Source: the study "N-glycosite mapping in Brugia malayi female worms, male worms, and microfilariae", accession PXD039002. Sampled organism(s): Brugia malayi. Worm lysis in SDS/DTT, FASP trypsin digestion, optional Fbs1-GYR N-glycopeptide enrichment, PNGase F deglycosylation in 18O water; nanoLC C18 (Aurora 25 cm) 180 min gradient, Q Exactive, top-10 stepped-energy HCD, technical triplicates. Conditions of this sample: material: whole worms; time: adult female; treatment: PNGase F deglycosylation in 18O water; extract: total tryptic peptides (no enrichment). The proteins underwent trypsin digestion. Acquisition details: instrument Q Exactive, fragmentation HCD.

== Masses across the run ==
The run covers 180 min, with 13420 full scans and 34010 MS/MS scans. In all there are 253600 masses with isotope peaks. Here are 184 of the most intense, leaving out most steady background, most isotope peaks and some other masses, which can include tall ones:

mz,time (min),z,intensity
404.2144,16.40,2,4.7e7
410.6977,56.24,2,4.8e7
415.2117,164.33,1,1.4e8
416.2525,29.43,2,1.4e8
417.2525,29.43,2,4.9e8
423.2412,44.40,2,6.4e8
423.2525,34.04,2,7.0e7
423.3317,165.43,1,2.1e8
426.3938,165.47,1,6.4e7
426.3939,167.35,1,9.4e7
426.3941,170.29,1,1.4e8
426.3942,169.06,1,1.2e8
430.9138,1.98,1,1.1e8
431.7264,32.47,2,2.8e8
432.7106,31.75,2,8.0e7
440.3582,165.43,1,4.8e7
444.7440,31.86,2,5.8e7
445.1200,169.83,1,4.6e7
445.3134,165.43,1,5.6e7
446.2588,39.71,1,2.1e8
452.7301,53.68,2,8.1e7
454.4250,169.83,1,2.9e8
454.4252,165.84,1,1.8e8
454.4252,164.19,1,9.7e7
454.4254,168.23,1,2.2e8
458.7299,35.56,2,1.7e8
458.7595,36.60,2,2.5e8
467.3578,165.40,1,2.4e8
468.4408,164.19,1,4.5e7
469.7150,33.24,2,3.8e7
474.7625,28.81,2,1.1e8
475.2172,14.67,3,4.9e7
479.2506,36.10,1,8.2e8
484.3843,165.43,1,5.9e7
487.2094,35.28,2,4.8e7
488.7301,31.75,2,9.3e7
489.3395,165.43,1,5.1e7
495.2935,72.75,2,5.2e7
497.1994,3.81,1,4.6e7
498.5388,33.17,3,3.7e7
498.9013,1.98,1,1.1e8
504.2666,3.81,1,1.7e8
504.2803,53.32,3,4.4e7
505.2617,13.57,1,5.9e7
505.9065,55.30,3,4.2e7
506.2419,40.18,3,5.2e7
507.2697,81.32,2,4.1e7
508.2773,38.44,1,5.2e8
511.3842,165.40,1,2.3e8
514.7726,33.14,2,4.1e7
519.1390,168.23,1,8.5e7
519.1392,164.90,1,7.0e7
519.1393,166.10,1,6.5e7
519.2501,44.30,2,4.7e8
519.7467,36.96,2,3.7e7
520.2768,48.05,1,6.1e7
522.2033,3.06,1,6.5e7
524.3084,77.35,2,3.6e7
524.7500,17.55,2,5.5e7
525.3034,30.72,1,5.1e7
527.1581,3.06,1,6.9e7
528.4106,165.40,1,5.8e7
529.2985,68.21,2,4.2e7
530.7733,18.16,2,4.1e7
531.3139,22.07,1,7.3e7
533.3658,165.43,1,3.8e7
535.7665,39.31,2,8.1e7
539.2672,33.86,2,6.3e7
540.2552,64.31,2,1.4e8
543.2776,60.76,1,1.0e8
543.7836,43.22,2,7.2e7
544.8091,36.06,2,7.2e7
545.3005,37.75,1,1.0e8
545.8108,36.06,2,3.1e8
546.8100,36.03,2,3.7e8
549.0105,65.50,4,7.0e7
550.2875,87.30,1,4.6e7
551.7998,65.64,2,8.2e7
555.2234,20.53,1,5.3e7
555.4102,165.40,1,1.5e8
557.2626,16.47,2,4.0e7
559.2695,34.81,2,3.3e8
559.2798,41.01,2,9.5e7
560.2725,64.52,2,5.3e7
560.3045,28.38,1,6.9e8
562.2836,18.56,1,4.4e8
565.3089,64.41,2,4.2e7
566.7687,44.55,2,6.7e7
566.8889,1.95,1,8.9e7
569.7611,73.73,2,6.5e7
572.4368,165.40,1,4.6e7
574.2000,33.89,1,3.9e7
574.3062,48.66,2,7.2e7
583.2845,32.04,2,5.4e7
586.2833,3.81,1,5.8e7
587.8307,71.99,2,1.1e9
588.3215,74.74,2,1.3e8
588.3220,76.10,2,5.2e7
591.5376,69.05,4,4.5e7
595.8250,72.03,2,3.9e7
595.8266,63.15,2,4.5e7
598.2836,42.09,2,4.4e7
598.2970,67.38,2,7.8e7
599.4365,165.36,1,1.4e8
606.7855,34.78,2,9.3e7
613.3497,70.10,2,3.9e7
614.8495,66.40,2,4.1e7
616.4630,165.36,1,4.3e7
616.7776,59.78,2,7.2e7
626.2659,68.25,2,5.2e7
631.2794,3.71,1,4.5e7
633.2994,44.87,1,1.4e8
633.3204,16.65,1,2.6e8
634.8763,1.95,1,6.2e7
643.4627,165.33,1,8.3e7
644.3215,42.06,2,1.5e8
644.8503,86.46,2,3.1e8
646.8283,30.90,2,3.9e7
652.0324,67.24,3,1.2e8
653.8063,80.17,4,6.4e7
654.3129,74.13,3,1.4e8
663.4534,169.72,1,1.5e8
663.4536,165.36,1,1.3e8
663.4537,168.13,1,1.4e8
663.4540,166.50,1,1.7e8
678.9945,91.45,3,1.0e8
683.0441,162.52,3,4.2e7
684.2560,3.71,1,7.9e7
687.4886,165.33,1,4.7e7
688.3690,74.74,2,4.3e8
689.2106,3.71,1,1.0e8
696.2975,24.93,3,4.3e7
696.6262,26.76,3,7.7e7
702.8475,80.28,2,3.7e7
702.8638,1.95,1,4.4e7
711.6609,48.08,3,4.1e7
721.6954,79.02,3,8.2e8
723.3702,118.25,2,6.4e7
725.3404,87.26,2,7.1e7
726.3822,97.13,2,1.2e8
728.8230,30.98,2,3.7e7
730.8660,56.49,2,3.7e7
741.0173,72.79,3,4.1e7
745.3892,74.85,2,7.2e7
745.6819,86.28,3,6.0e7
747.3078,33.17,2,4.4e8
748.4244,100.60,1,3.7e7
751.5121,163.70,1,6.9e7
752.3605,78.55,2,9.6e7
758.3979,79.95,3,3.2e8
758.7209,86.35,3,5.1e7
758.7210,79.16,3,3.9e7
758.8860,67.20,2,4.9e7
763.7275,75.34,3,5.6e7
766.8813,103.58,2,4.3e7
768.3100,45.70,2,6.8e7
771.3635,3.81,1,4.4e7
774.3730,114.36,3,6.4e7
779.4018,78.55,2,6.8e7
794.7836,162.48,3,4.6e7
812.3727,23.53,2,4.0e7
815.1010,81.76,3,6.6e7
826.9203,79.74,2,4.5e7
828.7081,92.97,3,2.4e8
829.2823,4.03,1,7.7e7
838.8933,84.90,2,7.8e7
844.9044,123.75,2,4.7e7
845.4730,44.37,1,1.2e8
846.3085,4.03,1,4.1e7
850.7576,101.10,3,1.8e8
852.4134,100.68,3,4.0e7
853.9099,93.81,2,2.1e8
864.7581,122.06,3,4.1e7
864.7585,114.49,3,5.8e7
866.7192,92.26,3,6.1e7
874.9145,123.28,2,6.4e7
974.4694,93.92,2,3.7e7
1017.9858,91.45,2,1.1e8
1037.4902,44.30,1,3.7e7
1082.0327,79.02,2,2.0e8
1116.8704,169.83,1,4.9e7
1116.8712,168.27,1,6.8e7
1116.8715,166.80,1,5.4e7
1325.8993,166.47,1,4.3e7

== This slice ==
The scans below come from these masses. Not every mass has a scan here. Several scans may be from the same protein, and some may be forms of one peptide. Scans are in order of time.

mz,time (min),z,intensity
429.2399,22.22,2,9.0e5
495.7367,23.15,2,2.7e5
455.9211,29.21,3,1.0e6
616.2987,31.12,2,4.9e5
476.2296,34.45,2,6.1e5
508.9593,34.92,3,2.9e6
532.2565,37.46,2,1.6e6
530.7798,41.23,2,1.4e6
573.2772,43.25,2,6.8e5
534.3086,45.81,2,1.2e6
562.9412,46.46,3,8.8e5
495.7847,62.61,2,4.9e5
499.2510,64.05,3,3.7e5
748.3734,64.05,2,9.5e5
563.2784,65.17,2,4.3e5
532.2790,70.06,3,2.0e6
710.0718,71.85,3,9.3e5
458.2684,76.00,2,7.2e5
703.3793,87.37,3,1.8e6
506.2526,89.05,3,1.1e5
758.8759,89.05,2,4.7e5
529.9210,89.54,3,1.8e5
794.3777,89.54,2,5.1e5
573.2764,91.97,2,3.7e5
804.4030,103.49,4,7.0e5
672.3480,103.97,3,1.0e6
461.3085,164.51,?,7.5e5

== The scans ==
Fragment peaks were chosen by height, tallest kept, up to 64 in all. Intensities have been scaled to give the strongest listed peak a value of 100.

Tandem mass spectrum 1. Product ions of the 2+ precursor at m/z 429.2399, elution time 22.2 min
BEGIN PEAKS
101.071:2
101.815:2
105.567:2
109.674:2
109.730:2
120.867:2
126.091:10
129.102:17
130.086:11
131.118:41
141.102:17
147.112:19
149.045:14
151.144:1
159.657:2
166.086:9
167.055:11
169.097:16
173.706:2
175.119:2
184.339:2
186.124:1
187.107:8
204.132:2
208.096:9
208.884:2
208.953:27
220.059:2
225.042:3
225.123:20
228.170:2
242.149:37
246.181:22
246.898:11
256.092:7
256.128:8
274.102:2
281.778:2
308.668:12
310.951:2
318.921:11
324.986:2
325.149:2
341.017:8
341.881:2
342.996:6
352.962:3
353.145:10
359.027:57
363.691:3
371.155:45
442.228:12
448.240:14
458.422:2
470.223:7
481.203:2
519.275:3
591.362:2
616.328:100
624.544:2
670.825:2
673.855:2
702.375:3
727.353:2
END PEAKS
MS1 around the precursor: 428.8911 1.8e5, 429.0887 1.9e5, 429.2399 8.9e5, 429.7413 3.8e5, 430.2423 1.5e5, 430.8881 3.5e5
What it could be: {"IQPASDVK": "85%"}
Protein: Prion-like-, putative (Bma-ketn-1, A0A4E9FQM8)
Annotated peaks:
101.071 → immonium Q
129.102 → y1-H2O
130.086 → y1-NH3
147.112 → y1
225.123 → b2-NH3
228.170 → y2-H2O
242.149 → b2
246.181 → y2
256.092 → ASD-H2O internal
256.128 → PAS internal
274.102 → ASD internal
308.668 → y6²⁺
363.691 → y7-H2O²⁺
371.155 → PASD internal
448.240 → y4
470.223 → PASDV internal
519.275 → y5
616.328 → y6
727.353 → y7-NH3

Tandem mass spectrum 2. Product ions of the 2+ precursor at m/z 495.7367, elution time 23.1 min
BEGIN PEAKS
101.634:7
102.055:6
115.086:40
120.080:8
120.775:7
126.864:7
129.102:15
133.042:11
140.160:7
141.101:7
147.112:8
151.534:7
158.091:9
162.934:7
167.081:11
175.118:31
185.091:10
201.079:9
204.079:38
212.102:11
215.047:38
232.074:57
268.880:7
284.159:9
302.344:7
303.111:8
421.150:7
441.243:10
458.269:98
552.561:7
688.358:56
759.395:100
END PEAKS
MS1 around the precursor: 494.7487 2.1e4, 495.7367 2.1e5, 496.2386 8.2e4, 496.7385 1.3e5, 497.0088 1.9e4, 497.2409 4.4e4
What it could be: {"AC[+57.0215]ATEPSVR": "95%"}
Protein: PAZ domain containing protein (Bm4557, A0A7I4KHG5)
Annotated peaks:
102.055 → immonium E
133.042 → immonium C(cam)
158.091 → y1-NH3
167.081 → PS-H2O internal
175.118 → y1
185.091 → PS internal
204.079 → a2
232.074 → b2
284.159 → PSV internal
303.111 → b3
441.243 → y4-NH3
458.269 → y4
688.358 → y6
759.395 → y7

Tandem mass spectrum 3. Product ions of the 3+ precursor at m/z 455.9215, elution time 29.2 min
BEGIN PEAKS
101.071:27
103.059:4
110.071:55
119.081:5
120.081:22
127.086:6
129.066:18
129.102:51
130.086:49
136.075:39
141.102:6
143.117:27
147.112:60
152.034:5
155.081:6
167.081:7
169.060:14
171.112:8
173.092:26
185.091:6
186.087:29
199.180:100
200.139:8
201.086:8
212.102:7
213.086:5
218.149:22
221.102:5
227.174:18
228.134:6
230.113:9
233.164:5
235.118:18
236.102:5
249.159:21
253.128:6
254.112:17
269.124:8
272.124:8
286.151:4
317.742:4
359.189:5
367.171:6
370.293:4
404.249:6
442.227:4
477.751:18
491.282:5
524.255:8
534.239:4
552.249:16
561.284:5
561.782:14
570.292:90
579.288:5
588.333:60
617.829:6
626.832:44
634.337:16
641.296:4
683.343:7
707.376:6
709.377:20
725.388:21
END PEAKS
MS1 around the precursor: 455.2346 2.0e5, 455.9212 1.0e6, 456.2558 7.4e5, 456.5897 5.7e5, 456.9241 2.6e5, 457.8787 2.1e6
What it could be: {"ILGQTQHPSSVAK": "99%"}
Protein: Prion-like-, putative (Bma-ketn-1, A0A4E9FQM8)
Annotated peaks:
101.071 → immonium Q
110.071 → immonium H
129.102 → y1-H2O
130.086 → y1-NH3
143.117 → LG-CO internal
147.112 → y1
167.081 → PS-H2O internal
171.112 → LG internal
185.091 → PS internal
186.087 → GQ internal
199.180 → a2
200.139 → y2-H2O
212.102 → QT-H2O internal
218.149 → y2
227.174 → b2
230.113 → QT internal
235.118 → HP internal
254.112 → PSS-H2O internal
272.124 → PSS internal
367.171 → TQH internal
404.249 → y4
442.227 → PSSVA internal
477.751 → y9²⁺
491.282 → y5
561.284 → y11-H2O²⁺
561.782 → y11-NH3²⁺
570.292 → y11²⁺
588.333 → y6
617.829 → y12-H2O²⁺
626.832 → y12²⁺
707.376 → y7-H2O
725.388 → y7

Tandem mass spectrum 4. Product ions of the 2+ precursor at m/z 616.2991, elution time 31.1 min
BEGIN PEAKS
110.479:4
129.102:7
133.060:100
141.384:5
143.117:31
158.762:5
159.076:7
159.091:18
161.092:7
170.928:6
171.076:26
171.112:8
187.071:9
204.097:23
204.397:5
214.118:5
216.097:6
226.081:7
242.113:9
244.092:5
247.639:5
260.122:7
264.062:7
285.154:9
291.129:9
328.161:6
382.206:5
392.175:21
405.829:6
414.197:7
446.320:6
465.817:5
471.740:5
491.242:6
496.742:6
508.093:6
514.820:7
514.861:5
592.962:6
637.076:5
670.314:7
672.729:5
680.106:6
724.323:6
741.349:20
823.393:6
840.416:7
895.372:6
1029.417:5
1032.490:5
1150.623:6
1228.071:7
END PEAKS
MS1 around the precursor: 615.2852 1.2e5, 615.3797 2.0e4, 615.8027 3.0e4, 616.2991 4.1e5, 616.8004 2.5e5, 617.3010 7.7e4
What it could be: {"AVNEQGAAVTSAN": "99%"}
Protein: Prion-like-, putative (Bma-ketn-1, A0A4E9FQM8)
Annotated peaks:
133.060 → y1
143.117 → a2
159.076 → SA internal
171.112 → b2
187.071 → y2-NH3
204.097 → y2
214.118 → VN internal
216.097 → NE-CO internal
226.081 → NE-H2O internal
242.113 → TSA-H2O internal
244.092 → NE internal
260.122 → TSA internal
285.154 → b3
291.129 → y3
328.161 → QGAA internal
392.175 → y4
414.197 → b4
491.242 → y5
670.314 → b7
724.323 → b8-NH3
741.349 → b8
823.393 → b9-NH3
840.416 → b9

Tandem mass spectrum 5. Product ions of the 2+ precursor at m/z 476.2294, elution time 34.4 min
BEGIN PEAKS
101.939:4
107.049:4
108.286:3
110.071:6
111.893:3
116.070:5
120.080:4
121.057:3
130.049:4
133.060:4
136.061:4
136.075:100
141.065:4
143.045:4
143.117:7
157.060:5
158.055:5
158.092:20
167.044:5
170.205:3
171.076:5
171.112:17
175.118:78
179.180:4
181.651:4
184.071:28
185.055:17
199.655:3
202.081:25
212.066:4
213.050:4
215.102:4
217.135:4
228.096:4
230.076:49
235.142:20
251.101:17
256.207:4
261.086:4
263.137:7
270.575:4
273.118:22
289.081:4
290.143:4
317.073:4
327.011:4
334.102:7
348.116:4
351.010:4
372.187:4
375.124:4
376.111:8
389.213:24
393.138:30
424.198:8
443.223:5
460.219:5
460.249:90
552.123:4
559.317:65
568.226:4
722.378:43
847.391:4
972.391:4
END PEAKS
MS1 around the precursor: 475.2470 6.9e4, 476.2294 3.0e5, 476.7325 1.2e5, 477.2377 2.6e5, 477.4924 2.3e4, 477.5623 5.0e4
What it could be: {"NDYVAVDR": "99%"}
Protein: PAZ domain containing protein (Bm4557, A0A7I4KHG5)
Annotated peaks:
136.075 → immonium Y
143.117 → VA-CO internal
158.092 → y1-NH3
171.112 → VA internal
175.118 → y1
202.081 → a2
212.066 → b2-H2O
213.050 → b2-NH3
215.102 → VD internal
230.076 → b2
235.142 → YV-CO internal
263.137 → YV internal
273.118 → y2-NH3
290.143 → y2
372.187 → y3-NH3
375.124 → b3-H2O
376.111 → b3-NH3
389.213 → y3
393.138 → b3
443.223 → y4-NH3
460.249 → y4
559.317 → y5
722.378 → y6

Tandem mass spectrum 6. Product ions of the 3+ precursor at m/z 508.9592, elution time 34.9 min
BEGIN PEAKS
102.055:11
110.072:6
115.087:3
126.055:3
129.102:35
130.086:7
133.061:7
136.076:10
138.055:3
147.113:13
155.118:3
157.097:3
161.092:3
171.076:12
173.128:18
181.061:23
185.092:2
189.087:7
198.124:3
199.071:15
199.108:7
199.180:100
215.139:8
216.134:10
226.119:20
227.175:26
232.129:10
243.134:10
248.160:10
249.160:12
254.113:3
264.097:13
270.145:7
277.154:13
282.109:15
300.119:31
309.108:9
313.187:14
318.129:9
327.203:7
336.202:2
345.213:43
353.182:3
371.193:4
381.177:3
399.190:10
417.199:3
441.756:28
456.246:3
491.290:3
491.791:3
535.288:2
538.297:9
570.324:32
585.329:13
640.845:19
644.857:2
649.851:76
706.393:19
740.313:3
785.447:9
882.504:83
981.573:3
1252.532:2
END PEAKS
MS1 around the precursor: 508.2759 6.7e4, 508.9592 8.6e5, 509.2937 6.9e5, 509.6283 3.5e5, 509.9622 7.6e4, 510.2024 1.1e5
What it could be: {"IIESTVPSKPQPTK": "99%"}
Protein: a variant or close relative of Prion-like-, putative (Bma-ketn-1, A0A4E9FQM8)
Annotated peaks:
102.055 → immonium E
129.102 → y1-H2O
130.086 → y1-NH3
147.113 → y1
157.097 → PS-CO internal
161.092 → ST-CO internal
171.076 → ST-H2O internal
185.092 → PS internal
189.087 → ST internal
198.124 → PQ-CO internal
199.108 → PT internal
199.180 → a2
215.139 → IE-CO internal
216.134 → SK internal
226.119 → PQ internal
227.175 → b2
243.134 → IE internal
248.160 → y2
277.154 → y5-NH3²⁺
300.119 → EST-H2O internal
313.187 → PSK internal
318.129 → EST internal
327.203 → y3-H2O
345.213 → y3
417.199 → ESTV internal
441.756 → y8²⁺
456.246 → y4-NH3
491.290 → y9²⁺
491.791 → y9²⁺ isotope
538.297 → PSKPQ internal
570.324 → y5
585.329 → y11²⁺
640.845 → y12-H2O²⁺
649.851 → y12²⁺
706.393 → y13²⁺
785.447 → y7
882.504 → y8
981.573 → y9

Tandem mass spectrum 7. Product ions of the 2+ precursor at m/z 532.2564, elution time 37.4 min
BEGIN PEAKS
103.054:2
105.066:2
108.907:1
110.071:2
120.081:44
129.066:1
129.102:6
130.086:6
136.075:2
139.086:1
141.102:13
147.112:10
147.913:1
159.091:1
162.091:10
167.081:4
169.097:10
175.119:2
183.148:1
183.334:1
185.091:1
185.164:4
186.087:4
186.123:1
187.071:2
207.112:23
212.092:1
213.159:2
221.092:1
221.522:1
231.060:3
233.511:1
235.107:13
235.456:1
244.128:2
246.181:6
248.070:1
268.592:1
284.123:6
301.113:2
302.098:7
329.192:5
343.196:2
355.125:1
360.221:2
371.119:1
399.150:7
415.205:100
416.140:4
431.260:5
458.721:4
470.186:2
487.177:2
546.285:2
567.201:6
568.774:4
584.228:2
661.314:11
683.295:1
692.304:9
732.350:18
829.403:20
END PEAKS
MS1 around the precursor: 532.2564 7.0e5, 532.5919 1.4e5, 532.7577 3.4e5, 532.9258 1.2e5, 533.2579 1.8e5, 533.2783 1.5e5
What it could be: {"FSPADDANVK": "99%"}
Protein: Prion-like-, putative (Bma-ketn-1, A0A4E9FQM8)
Annotated peaks:
120.081 → immonium F
129.102 → y1-H2O
130.086 → y1-NH3
141.102 → PA-CO internal
147.112 → y1
167.081 → SP-H2O internal
169.097 → PA internal
185.091 → SP internal
186.087 → AN internal
187.071 → AD internal
207.112 → a2
231.060 → DD internal
235.107 → b2
246.181 → y2
284.123 → PAD internal
301.113 → DAN internal
302.098 → ADD internal
343.196 → y3-NH3
360.221 → y3
399.150 → PADD internal
415.205 → y8²⁺
416.140 → DDAN internal
431.260 → y4
458.721 → y9²⁺
470.186 → PADDA internal
546.285 → y5
584.228 → PADDAN internal
661.314 → y6
732.350 → y7
829.403 → y8

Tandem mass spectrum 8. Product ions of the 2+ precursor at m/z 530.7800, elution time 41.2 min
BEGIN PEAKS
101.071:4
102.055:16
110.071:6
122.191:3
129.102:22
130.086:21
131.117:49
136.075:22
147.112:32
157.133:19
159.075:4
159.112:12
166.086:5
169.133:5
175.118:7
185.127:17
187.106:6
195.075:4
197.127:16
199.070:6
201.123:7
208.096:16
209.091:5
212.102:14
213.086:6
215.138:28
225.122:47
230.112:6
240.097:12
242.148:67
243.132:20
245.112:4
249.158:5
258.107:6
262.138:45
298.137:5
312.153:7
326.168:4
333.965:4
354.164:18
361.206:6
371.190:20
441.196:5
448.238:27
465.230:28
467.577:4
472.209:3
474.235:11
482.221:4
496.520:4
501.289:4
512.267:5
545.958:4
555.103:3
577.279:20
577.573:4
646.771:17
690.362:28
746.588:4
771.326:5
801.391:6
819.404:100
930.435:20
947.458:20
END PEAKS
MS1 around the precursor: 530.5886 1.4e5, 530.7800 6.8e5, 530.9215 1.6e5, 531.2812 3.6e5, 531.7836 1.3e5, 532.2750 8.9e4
What it could be: {"IQELESVDK": "99%"}
Protein: Prion-like-, putative (Bma-ketn-1, A0A4E9FQM8)
Annotated peaks:
101.071 → immonium Q
102.055 → immonium E
129.102 → y1-H2O
130.086 → y1-NH3
147.112 → y1
159.112 → SV-CO internal
187.106 → SV internal
215.138 → EL-CO internal
225.122 → b2-NH3
230.112 → QE-CO internal
240.097 → QE-H2O internal
242.148 → b2
243.132 → EL internal
245.112 → y2-NH3
258.107 → QE internal
262.138 → y2
354.164 → b3-NH3
361.206 → y3
371.190 → b3
448.238 → y4
465.230 → y8-H2O²⁺
474.235 → y8²⁺
577.279 → y5
690.362 → y6
801.391 → y7-H2O
819.404 → y7
930.435 → y8-NH3
947.458 → y8

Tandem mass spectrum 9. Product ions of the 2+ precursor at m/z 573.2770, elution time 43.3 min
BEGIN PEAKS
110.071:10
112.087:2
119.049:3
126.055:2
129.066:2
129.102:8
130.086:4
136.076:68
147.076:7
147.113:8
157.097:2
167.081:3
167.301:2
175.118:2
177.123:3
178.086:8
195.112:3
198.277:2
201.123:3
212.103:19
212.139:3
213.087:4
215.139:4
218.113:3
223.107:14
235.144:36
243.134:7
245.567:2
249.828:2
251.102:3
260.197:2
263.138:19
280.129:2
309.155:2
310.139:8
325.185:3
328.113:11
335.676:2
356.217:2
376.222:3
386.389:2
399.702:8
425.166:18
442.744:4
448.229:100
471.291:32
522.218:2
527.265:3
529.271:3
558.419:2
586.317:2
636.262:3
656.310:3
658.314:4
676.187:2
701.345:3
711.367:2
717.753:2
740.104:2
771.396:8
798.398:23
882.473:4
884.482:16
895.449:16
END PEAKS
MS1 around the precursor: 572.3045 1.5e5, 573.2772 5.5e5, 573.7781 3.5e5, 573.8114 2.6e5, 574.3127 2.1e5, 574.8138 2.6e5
What it could be: {"YSPPDDPNLK": "99%"}
Protein: Prion-like-, putative (Bma-ketn-1, A0A4E9FQM8)
Annotated peaks:
129.102 → y1-H2O
130.086 → y1-NH3
136.076 → immonium Y
147.113 → y1
195.112 → PP internal
212.103 → PN internal
213.087 → PD internal
223.107 → a2
251.102 → b2
260.197 → y2
310.139 → PPD internal
325.185 → PNL internal
328.113 → PDD internal
399.702 → y7²⁺
425.166 → PPDD internal
448.229 → y8²⁺
471.291 → y4
522.218 → PPDDP internal
586.317 → y5
636.262 → PPDDPN internal
701.345 → y6
798.398 → y7
895.449 → y8

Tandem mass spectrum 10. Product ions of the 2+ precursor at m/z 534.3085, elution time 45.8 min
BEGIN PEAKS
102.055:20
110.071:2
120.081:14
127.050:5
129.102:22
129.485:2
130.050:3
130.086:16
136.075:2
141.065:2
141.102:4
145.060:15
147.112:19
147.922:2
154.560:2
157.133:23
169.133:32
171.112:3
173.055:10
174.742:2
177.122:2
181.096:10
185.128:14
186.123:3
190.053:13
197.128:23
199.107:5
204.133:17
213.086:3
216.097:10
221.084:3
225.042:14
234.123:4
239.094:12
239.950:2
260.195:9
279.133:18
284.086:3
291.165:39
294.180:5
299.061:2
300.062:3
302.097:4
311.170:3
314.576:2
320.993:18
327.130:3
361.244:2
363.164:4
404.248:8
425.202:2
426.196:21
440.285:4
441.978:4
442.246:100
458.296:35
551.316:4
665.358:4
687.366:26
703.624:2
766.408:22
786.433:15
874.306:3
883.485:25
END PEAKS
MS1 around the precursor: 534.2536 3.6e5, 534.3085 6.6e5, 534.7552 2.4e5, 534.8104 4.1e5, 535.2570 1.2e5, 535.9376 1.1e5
What it could be: {"IAPVNDPTLK": "99%"}
Protein: Prion-like-, putative (Bma-ketn-1, A0A4E9FQM8)
Annotated peaks:
129.102 → y1-H2O
130.086 → y1-NH3
147.112 → y1
157.133 → a2
185.128 → b2
260.195 → y2
311.170 → PVN internal
327.130 → NDP internal
361.244 → y3
426.196 → PVND internal
440.285 → y4-H2O
442.246 → y8²⁺
458.296 → y4
687.366 → y6
786.433 → y7
883.485 → y8

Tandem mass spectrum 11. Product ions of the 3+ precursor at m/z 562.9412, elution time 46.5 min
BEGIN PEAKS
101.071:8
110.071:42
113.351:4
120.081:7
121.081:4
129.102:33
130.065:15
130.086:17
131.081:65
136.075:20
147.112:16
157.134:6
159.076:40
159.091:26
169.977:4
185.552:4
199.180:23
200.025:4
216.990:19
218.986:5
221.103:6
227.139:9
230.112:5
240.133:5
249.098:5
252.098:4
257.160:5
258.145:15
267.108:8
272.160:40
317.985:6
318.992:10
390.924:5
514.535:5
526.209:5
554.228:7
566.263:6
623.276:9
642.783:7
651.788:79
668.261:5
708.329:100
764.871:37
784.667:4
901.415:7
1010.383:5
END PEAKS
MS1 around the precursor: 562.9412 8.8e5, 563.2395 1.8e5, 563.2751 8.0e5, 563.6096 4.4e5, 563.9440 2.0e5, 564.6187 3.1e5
What it could be: {"SAILGDTQHESSWQK": "90%"}
Protein: Prion-like-, putative (Bma-ketn-1, A0A4E9FQM8)
Annotated peaks:
101.071 → immonium Q
110.071 → immonium H
129.102 → y1-H2O
130.086 → y1-NH3
131.081 → a2
147.112 → y1
159.076 → b2
159.091 → immonium W
230.112 → TQ internal
249.098 → HE-H2O internal
257.160 → y2-H2O
258.145 → y2-NH3
267.108 → HE internal
272.160 → b3
623.276 → y10²⁺
642.783 → y11-H2O²⁺
651.788 → y11²⁺
708.329 → y12²⁺
764.871 → y13²⁺
901.415 → y7

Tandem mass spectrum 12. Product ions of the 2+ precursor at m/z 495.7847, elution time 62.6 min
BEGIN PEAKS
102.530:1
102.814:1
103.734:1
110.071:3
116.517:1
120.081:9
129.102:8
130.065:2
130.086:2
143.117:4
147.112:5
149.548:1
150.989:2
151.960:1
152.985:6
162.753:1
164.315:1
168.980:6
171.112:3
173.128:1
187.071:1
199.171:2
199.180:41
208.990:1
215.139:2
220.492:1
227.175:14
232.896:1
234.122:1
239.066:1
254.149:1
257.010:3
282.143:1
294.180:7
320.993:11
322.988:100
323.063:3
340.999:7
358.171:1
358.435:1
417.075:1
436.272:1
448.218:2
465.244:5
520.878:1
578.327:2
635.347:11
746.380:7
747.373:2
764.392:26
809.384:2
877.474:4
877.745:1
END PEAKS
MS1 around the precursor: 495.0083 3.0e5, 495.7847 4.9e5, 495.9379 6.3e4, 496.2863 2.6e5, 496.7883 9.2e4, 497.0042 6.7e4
What it could be: {"IIEGLGNFK": "99%"}
Protein: PAZ domain containing protein (Bm4557, A0A7I4KHG5)
Annotated peaks:
120.081 → immonium F
129.102 → y1-H2O
130.086 → y1-NH3
143.117 → GL-CO internal
147.112 → y1
171.112 → GL internal
187.071 → EG internal
199.180 → a2
227.175 → b2
294.180 → y2
448.218 → y4-NH3
465.244 → y4
578.327 → y5
635.347 → y6
746.380 → y7-H2O
764.392 → y7
877.474 → y8

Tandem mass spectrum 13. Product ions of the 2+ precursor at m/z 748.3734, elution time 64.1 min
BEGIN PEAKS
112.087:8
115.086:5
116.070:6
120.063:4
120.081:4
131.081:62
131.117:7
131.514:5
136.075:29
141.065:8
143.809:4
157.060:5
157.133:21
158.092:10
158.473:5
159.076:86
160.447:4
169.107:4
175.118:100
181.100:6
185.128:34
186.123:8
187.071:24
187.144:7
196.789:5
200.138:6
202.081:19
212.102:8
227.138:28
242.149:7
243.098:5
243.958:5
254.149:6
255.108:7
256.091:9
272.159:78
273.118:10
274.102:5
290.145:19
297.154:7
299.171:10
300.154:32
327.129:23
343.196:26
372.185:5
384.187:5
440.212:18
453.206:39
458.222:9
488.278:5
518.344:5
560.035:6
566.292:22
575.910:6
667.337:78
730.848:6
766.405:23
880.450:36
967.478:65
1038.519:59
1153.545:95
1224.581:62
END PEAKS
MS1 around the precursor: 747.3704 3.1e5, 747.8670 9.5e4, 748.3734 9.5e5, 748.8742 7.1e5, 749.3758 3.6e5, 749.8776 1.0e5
What it could be: {"SALADASNVTLYDR": "99%"}
Protein: Prion-like-, putative (Bma-ketn-1, A0A4E9FQM8)
Annotated peaks:
112.087 → immonium R-NH3
131.081 → a2
136.075 → immonium Y
141.065 → b2-H2O
157.133 → AL-CO internal
158.092 → y1-NH3
159.076 → b2
175.118 → y1
185.128 → AL internal
187.071 → AD internal
202.081 → SN internal
254.149 → b3-H2O
256.091 → DAS-H2O internal
272.159 → b3
273.118 → y2-NH3
274.102 → DAS internal
290.145 → y2
300.154 → LAD internal
343.196 → b4
372.185 → ASNV internal
440.212 → b5-H2O
453.206 → y3
458.222 → b5
566.292 → y4
667.337 → y5
766.405 → y6
880.450 → y7
967.478 → y8
1038.519 → y9
1153.545 → y10
1224.581 → y11

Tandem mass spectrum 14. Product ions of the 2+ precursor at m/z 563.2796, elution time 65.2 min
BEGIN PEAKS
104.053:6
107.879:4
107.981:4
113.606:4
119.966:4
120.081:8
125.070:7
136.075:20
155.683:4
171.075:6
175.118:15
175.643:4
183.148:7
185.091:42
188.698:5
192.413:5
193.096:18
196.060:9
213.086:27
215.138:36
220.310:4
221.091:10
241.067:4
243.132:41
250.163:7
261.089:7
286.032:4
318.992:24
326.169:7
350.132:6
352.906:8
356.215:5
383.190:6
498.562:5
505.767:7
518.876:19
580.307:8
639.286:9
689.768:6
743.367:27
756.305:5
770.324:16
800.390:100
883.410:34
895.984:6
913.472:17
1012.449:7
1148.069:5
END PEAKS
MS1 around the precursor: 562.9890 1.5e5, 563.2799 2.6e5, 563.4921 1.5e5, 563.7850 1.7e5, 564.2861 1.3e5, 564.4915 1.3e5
What it could be: {"DPIGYEYIR": "90%"}
Protein: PAZ domain containing protein (Bm4557, A0A7I4KHG5)
Annotated peaks:
136.075 → immonium Y
175.118 → y1
185.091 → a2
193.096 → GY-CO internal
213.086 → b2
221.091 → GY internal
326.169 → b3
350.132 → GYE internal
383.190 → b4
505.767 → y8²⁺
580.307 → y4
743.367 → y5
800.390 → y6
913.472 → y7

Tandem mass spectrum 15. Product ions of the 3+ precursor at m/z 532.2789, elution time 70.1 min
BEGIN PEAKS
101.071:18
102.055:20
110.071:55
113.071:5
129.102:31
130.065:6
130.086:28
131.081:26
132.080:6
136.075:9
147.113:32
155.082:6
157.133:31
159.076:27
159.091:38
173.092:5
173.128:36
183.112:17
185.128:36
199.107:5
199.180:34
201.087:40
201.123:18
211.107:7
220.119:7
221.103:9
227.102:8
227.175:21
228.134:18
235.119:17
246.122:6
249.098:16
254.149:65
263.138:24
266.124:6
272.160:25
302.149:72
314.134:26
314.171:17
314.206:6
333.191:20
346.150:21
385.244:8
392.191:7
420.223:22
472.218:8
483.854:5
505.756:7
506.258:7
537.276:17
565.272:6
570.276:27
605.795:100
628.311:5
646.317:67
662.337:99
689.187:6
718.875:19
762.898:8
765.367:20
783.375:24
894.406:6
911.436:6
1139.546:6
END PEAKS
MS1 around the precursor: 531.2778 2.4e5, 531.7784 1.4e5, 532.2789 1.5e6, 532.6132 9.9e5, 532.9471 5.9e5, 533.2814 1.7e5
What it could be: {"ASILAEVQHPESWK": "99%"}
Protein: Prion-like-, putative (Bma-ketn-1, A0A4E9FQM8)
Annotated peaks:
101.071 → immonium Q
102.055 → immonium E
110.071 → immonium H
129.102 → y1-H2O
130.086 → y1-NH3
131.081 → a2
147.113 → y1
157.133 → LA-CO internal
159.076 → b2
159.091 → immonium W
173.092 → AE-CO internal
173.128 → SI-CO internal
183.112 → SI-H2O internal
185.128 → LA internal
199.107 → PE-CO internal
199.180 → IL-CO internal
201.087 → AE internal
201.123 → SI internal
227.102 → PE internal
227.175 → IL internal
228.134 → VQ internal
235.119 → HP internal
254.149 → b3-H2O
266.124 → QH internal
272.160 → b3
314.134 → PES internal
314.171 → LAE internal
314.206 → SIL internal
333.191 → y2
385.244 → b4
392.191 → y6²⁺
420.223 → y3
505.756 → y8²⁺
506.258 → y8²⁺ isotope
570.276 → y9²⁺
605.795 → y10²⁺
628.311 → y5-H2O
646.317 → y5
662.337 → y11²⁺
718.875 → y12²⁺
765.367 → y6-H2O
783.375 → y6
894.406 → y7-NH3
911.436 → y7
1139.546 → y9

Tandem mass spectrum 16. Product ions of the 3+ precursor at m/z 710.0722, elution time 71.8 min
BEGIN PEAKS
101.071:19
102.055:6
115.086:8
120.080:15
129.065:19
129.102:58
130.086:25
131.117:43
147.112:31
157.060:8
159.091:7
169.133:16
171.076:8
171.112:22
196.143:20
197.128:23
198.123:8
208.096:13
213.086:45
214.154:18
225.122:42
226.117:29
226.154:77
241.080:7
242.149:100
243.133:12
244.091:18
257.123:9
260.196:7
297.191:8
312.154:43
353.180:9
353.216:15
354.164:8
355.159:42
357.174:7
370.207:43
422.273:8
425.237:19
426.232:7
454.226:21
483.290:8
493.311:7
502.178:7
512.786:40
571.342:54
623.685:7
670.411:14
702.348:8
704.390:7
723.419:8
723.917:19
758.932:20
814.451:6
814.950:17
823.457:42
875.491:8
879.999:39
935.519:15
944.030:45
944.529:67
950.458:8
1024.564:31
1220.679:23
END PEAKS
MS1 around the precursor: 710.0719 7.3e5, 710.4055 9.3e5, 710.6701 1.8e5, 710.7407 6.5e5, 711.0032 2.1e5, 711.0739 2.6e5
What it could be: {"IQQIEAPKPVPQEVPDVIK": "99%"}
Protein: Prion-like-, putative (Bma-ketn-1, A0A4E9FQM8)
Annotated peaks:
101.071 → immonium Q
102.055 → immonium E
129.102 → y1-H2O
130.086 → y1-NH3
147.112 → y1
169.133 → PV-CO internal
197.128 → PV internal
198.123 → PQ-CO internal
213.086 → PD internal
214.154 → a2
225.122 → b2-NH3
226.117 → PQ internal
226.154 → PK internal
242.149 → b2
243.133 → IE internal
257.123 → QQ internal
260.196 → y2
297.191 → APK internal
312.154 → VPD internal
353.180 → b3-NH3
355.159 → PQE internal
357.174 → QEV internal
370.207 → b3
422.273 → PKPV internal
425.237 → PDVI internal
426.232 → EAPK internal
454.226 → VPQE internal
483.290 → b4
512.786 → y9²⁺
571.342 → y5
670.411 → y6
704.390 → p-NH3³⁺
723.419 → y13²⁺
758.932 → y14²⁺
814.451 → y15-H2O²⁺
814.950 → y15-NH3²⁺
823.457 → y15²⁺
879.999 → y16²⁺
935.519 → y17-NH3²⁺
944.030 → y17²⁺
944.529 → y17²⁺ isotope
1024.564 → y9
1220.679 → y11

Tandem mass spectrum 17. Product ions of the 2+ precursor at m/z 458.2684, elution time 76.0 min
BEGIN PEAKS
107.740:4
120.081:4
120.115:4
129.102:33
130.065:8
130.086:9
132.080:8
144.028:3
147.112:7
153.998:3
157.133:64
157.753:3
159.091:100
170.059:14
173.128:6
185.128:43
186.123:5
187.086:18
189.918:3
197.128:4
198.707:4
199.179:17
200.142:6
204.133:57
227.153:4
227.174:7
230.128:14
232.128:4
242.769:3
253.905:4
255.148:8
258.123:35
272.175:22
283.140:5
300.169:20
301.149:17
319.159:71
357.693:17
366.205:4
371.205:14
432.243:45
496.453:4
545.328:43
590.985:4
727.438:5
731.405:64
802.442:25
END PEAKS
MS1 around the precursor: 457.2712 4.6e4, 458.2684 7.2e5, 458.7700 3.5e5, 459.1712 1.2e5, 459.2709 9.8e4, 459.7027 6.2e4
What it could be: {"IAWLIN[+0.9840]GK": "99%"}
Protein: Prion-like-, putative (Bma-ketn-1, A0A4E9FQM8)
Annotated peaks:
129.102 → y1-H2O
130.086 → y1-NH3
147.112 → y1
157.133 → a2
159.091 → immonium W
185.128 → b2
186.123 → y2-H2O
199.179 → LI-CO internal
204.133 → y2
227.174 → LI internal
230.128 → AW-CO internal
258.123 → AW internal
272.175 → WL-CO internal
300.169 → WL internal
301.149 → y3-H2O
319.159 → y3
357.693 → y6-NH3²⁺
366.205 → y6²⁺
371.205 → b3
432.243 → y4
545.328 → y5
731.405 → y6
802.442 → y7

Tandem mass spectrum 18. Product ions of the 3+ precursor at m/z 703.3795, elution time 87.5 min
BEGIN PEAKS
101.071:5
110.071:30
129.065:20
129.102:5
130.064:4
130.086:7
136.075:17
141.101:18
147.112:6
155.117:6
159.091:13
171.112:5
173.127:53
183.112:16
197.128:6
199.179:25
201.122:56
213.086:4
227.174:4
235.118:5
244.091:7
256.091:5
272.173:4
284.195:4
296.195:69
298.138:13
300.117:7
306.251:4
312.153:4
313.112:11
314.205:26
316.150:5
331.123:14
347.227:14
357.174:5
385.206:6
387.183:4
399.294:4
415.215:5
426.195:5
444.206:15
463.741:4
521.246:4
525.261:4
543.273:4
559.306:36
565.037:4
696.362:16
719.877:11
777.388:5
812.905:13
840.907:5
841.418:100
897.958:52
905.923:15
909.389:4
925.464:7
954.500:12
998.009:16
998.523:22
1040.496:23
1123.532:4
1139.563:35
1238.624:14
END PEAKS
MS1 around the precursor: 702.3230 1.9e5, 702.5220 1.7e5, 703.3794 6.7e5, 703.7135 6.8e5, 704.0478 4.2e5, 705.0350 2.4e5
What it could be: {"ISILGADSLVVDTQHPDSLK": "99%"}
Protein: Prion-like-, putative (Bma-ketn-1, A0A4E9FQM8)
Annotated peaks:
101.071 → immonium Q
110.071 → immonium H
129.065 → GA internal
129.102 → y1-H2O
130.086 → y1-NH3
147.112 → y1
171.112 → LG internal
173.127 → a2
183.112 → b2-H2O
199.179 → IL-CO internal
201.122 → b2
213.086 → PD internal
227.174 → IL internal
235.118 → HP internal
244.091 → GAD internal
284.195 → ILG internal
296.195 → b3-H2O
298.138 → DSL-H2O internal
300.117 → PDS internal
314.205 → b3
316.150 → DSL internal
331.123 → GADS internal
347.227 → y3
357.174 → LGAD internal
387.183 → ADSL internal
415.215 → DSLV internal
444.206 → VDTQ internal
559.306 → y5
696.362 → y6
719.877 → y13²⁺
777.388 → y14²⁺
812.905 → y15²⁺
841.418 → y16²⁺
897.958 → y17²⁺
925.464 → y8
954.500 → y18²⁺
998.009 → y19²⁺
1040.496 → y9
1139.563 → y10
1238.624 → y11

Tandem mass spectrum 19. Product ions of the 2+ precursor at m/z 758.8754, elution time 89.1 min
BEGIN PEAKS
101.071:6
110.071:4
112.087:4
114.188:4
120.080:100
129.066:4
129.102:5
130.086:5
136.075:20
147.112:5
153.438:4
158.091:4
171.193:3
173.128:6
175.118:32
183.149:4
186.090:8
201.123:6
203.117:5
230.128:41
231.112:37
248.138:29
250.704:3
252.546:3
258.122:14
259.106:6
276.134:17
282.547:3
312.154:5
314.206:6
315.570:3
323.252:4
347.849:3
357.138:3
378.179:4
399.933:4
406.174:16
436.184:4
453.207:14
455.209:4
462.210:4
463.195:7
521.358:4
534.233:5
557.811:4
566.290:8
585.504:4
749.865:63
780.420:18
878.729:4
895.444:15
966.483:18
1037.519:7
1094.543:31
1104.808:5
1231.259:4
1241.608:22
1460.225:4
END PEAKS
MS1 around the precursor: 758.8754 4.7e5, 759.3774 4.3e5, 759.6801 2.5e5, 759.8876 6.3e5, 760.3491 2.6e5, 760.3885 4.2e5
What it could be: {"QFFGAADTLIYDR": "99%"}
Protein: PAZ domain containing protein (Bm4557, A0A7I4KHG5)
Annotated peaks:
101.071 → a1
112.087 → immonium R-NH3
120.080 → immonium F
129.066 → GA internal
136.075 → immonium Y
158.091 → y1-NH3
175.118 → y1
248.138 → a2
258.122 → b2-H2O
259.106 → b2-NH3
276.134 → b2
406.174 → b3-NH3
436.184 → y3-NH3
453.207 → y3
462.210 → b4-H2O
463.195 → b4-NH3
534.233 → b5-NH3
566.290 → y4
749.865 → p-H2O²⁺
780.420 → y6
895.444 → y7
966.483 → y8
1037.519 → y9
1094.543 → y10
1241.608 → y11

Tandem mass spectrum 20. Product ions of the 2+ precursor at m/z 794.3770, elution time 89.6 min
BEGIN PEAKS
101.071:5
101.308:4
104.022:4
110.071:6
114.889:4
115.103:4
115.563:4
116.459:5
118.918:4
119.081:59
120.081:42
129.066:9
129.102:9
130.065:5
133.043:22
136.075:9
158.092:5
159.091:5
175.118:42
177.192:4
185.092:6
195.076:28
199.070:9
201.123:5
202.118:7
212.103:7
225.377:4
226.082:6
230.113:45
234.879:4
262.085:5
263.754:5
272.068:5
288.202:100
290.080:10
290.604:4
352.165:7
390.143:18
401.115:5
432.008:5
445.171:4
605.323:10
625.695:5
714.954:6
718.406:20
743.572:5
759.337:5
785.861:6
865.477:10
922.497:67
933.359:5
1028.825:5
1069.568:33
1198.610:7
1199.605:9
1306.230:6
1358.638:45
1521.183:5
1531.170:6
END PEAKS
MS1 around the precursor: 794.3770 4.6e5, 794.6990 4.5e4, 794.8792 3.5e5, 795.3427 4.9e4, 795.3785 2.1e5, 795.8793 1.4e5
What it could be: {"TQC[+57.0215]EFGFLTTDIR": "99%"}
Protein: Prion-like-, putative (Bma-ketn-1, A0A4E9FQM8)
Annotated peaks:
101.071 → immonium Q
120.081 → immonium F
133.043 → immonium C(cam)
158.092 → y1-NH3
175.118 → y1
202.118 → a2
212.103 → b2-H2O
230.113 → b2
262.085 → C[+57.0215]E-CO internal
272.068 → C[+57.0215]E-H2O internal
288.202 → y2
290.080 → C[+57.0215]E internal
352.165 → FGF internal
390.143 → b3
605.323 → y5
718.406 → y6
785.861 → p-NH3²⁺
865.477 → y7
922.497 → y8
1069.568 → y9
1198.610 → y10
1199.605 → y10 isotope
1358.638 → y11

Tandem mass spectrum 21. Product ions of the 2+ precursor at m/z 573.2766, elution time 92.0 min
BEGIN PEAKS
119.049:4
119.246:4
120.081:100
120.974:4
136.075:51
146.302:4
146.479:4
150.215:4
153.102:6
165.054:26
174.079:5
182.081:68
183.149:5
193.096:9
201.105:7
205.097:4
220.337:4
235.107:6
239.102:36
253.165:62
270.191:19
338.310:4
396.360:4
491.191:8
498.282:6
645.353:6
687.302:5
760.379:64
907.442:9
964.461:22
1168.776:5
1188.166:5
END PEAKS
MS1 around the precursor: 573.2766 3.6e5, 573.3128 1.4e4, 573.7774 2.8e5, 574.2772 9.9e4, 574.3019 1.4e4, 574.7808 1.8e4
What it could be: {"LRPMFDFGY": "99%"}
Protein: Prion-like-, putative (Bma-ketn-1, A0A4E9FQM8)
Annotated peaks:
120.081 → immonium F
136.075 → immonium Y
182.081 → y1
205.097 → FG internal
239.102 → y2
253.165 → b2-NH3
270.191 → b2
491.191 → PMFD internal
498.282 → b4
645.353 → b5
760.379 → b6
907.442 → b7
964.461 → b8

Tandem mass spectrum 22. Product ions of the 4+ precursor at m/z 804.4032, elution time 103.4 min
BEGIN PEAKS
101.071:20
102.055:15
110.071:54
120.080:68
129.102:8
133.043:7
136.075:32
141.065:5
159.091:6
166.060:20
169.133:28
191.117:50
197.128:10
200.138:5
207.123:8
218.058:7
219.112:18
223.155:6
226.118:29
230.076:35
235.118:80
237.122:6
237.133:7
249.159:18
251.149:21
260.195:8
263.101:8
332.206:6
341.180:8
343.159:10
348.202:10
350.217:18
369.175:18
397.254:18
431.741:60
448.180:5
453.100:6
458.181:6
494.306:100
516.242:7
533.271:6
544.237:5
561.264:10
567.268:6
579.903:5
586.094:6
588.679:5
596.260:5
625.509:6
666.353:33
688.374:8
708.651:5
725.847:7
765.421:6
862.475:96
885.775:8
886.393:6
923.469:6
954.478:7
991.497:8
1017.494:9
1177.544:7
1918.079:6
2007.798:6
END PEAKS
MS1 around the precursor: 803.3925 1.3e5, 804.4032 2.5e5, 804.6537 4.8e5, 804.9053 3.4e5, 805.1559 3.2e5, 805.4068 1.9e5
What it could be: {"AFDNIDNLQEGEIVHLVGC[+57.0215]VEPVGDPHLK": "90%"}
Protein: Prion-like-, putative (Bma-ketn-1, A0A4E9FQM8)
Annotated peaks:
101.071 → immonium Q
102.055 → immonium E
110.071 → immonium H
120.080 → immonium F
129.102 → y1-H2O
133.043 → immonium C(cam)
169.133 → PV-CO internal
191.117 → a2
197.128 → PV internal
207.123 → PH-CO internal
218.058 → GC[+57.0215] internal
219.112 → b2
223.155 → HL-CO internal
230.076 → DN internal
235.118 → PH internal
237.133 → VH internal
251.149 → HL internal
260.195 → y2
263.101 → FD internal
343.159 → DNI internal
348.202 → PHL internal
350.217 → IVH internal
369.175 → PVGD internal
397.254 → y3
431.741 → y8²⁺
448.180 → b4
494.306 → y4
533.271 → a5
544.237 → b5-NH3
561.264 → b5
666.353 → y6
765.421 → y7
862.475 → y8
886.393 → b8-NH3
954.478 → b17²⁺

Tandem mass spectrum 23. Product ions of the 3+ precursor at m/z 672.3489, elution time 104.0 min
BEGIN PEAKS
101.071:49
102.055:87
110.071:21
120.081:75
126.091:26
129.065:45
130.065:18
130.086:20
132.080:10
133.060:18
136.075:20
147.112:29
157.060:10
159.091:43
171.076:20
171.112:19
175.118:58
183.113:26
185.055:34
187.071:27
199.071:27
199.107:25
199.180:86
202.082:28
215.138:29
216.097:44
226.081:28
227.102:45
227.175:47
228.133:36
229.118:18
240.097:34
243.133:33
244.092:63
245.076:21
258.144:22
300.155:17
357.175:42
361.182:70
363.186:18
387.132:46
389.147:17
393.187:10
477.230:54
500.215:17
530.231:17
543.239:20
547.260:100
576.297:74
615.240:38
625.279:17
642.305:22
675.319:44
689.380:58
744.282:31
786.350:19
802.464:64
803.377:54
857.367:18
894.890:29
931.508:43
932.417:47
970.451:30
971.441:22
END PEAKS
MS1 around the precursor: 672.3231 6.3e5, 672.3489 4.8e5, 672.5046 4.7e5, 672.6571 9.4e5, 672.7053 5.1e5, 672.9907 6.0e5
What it could be: {"NELGEVQSNLELIVNSEK": "99%"}
Protein: Prion-like-, putative (Bma-ketn-1, A0A4E9FQM8)
Annotated peaks:
101.071 → immonium Q
102.055 → immonium E
130.086 → y1-NH3
147.112 → y1
216.097 → a2
226.081 → b2-H2O
244.092 → b2
258.144 → y2-H2O
300.155 → ELG internal
357.175 → b3
363.186 → y3
477.230 → y4
543.239 → b5
576.297 → y5
625.279 → b6-NH3
642.305 → b6
689.380 → y6
802.464 → y7
931.508 → y8
971.441 → b9

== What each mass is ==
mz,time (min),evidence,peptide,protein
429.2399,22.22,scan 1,IQPASDVK,Bma-ketn-1
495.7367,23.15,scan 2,AC[+57.0215]ATEPSVR,PAZ domain containing protein (A0A7I4KHG5)
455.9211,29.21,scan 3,ILGQTQHPSSVAK,Bma-ketn-1
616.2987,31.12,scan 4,AVNEQGAAVTSAN,Bma-ketn-1
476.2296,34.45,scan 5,NDYVAVDR,PAZ domain containing protein (A0A7I4KHG5)
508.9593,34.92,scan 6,IIESTVPSKPQPTK,a variant or close relative of Bma-ketn-1
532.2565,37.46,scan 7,FSPADDANVK,Bma-ketn-1
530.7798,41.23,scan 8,IQELESVDK,Bma-ketn-1
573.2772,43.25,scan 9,YSPPDDPNLK,Bma-ketn-1
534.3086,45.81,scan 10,IAPVNDPTLK,Bma-ketn-1
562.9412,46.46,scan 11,SAILGDTQHESSWQK,Bma-ketn-1
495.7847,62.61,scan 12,IIEGLGNFK,PAZ domain containing protein (A0A7I4KHG5)
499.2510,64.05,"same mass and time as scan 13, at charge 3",SALADASNVTLYDR,Bma-ketn-1
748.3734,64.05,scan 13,SALADASNVTLYDR,Bma-ketn-1
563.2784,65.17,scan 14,DPIGYEYIR,PAZ domain containing protein (A0A7I4KHG5)
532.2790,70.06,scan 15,ASILAEVQHPESWK,Bma-ketn-1
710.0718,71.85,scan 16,IQQIEAPKPVPQEVPDVIK,Bma-ketn-1
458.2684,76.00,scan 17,IAWLIN[+0.9840]GK,Bma-ketn-1
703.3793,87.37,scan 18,ISILGADSLVVDTQHPDSLK,Bma-ketn-1
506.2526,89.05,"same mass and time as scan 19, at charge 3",QFFGAADTLIYDR,PAZ domain containing protein (A0A7I4KHG5)
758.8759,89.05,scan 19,QFFGAADTLIYDR,PAZ domain containing protein (A0A7I4KHG5)
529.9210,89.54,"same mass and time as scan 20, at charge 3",TQC[+57.0215]EFGFLTTDIR,Bma-ketn-1
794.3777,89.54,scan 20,TQC[+57.0215]EFGFLTTDIR,Bma-ketn-1
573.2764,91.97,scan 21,LRPMFDFGY,Bma-ketn-1
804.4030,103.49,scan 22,AFDNIDNLQEGEIVHLVGC[+57.0215]VEPVGDPHLK,Bma-ketn-1
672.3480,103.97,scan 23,NELGEVQSNLELIVNSEK,Bma-ketn-1
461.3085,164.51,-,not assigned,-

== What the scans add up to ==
- Scans 1, 3, 4, 6, 7, 8, 9, 10, 11, 13, 15, 16, 17, 18, 20, 21, 22 and 23: 18 peptides of Prion-like-, putative (Bma-ketn-1, A0A4E9FQM8) or of its close relatives.
- Scans 2, 5, 12, 14 and 19: 5 peptides of PAZ domain containing protein (Bm4557, A0A7I4KHG5). These scans cover residues 89-96, 113-125, 262-270, 423-431 and 546-554 of its 932 residues.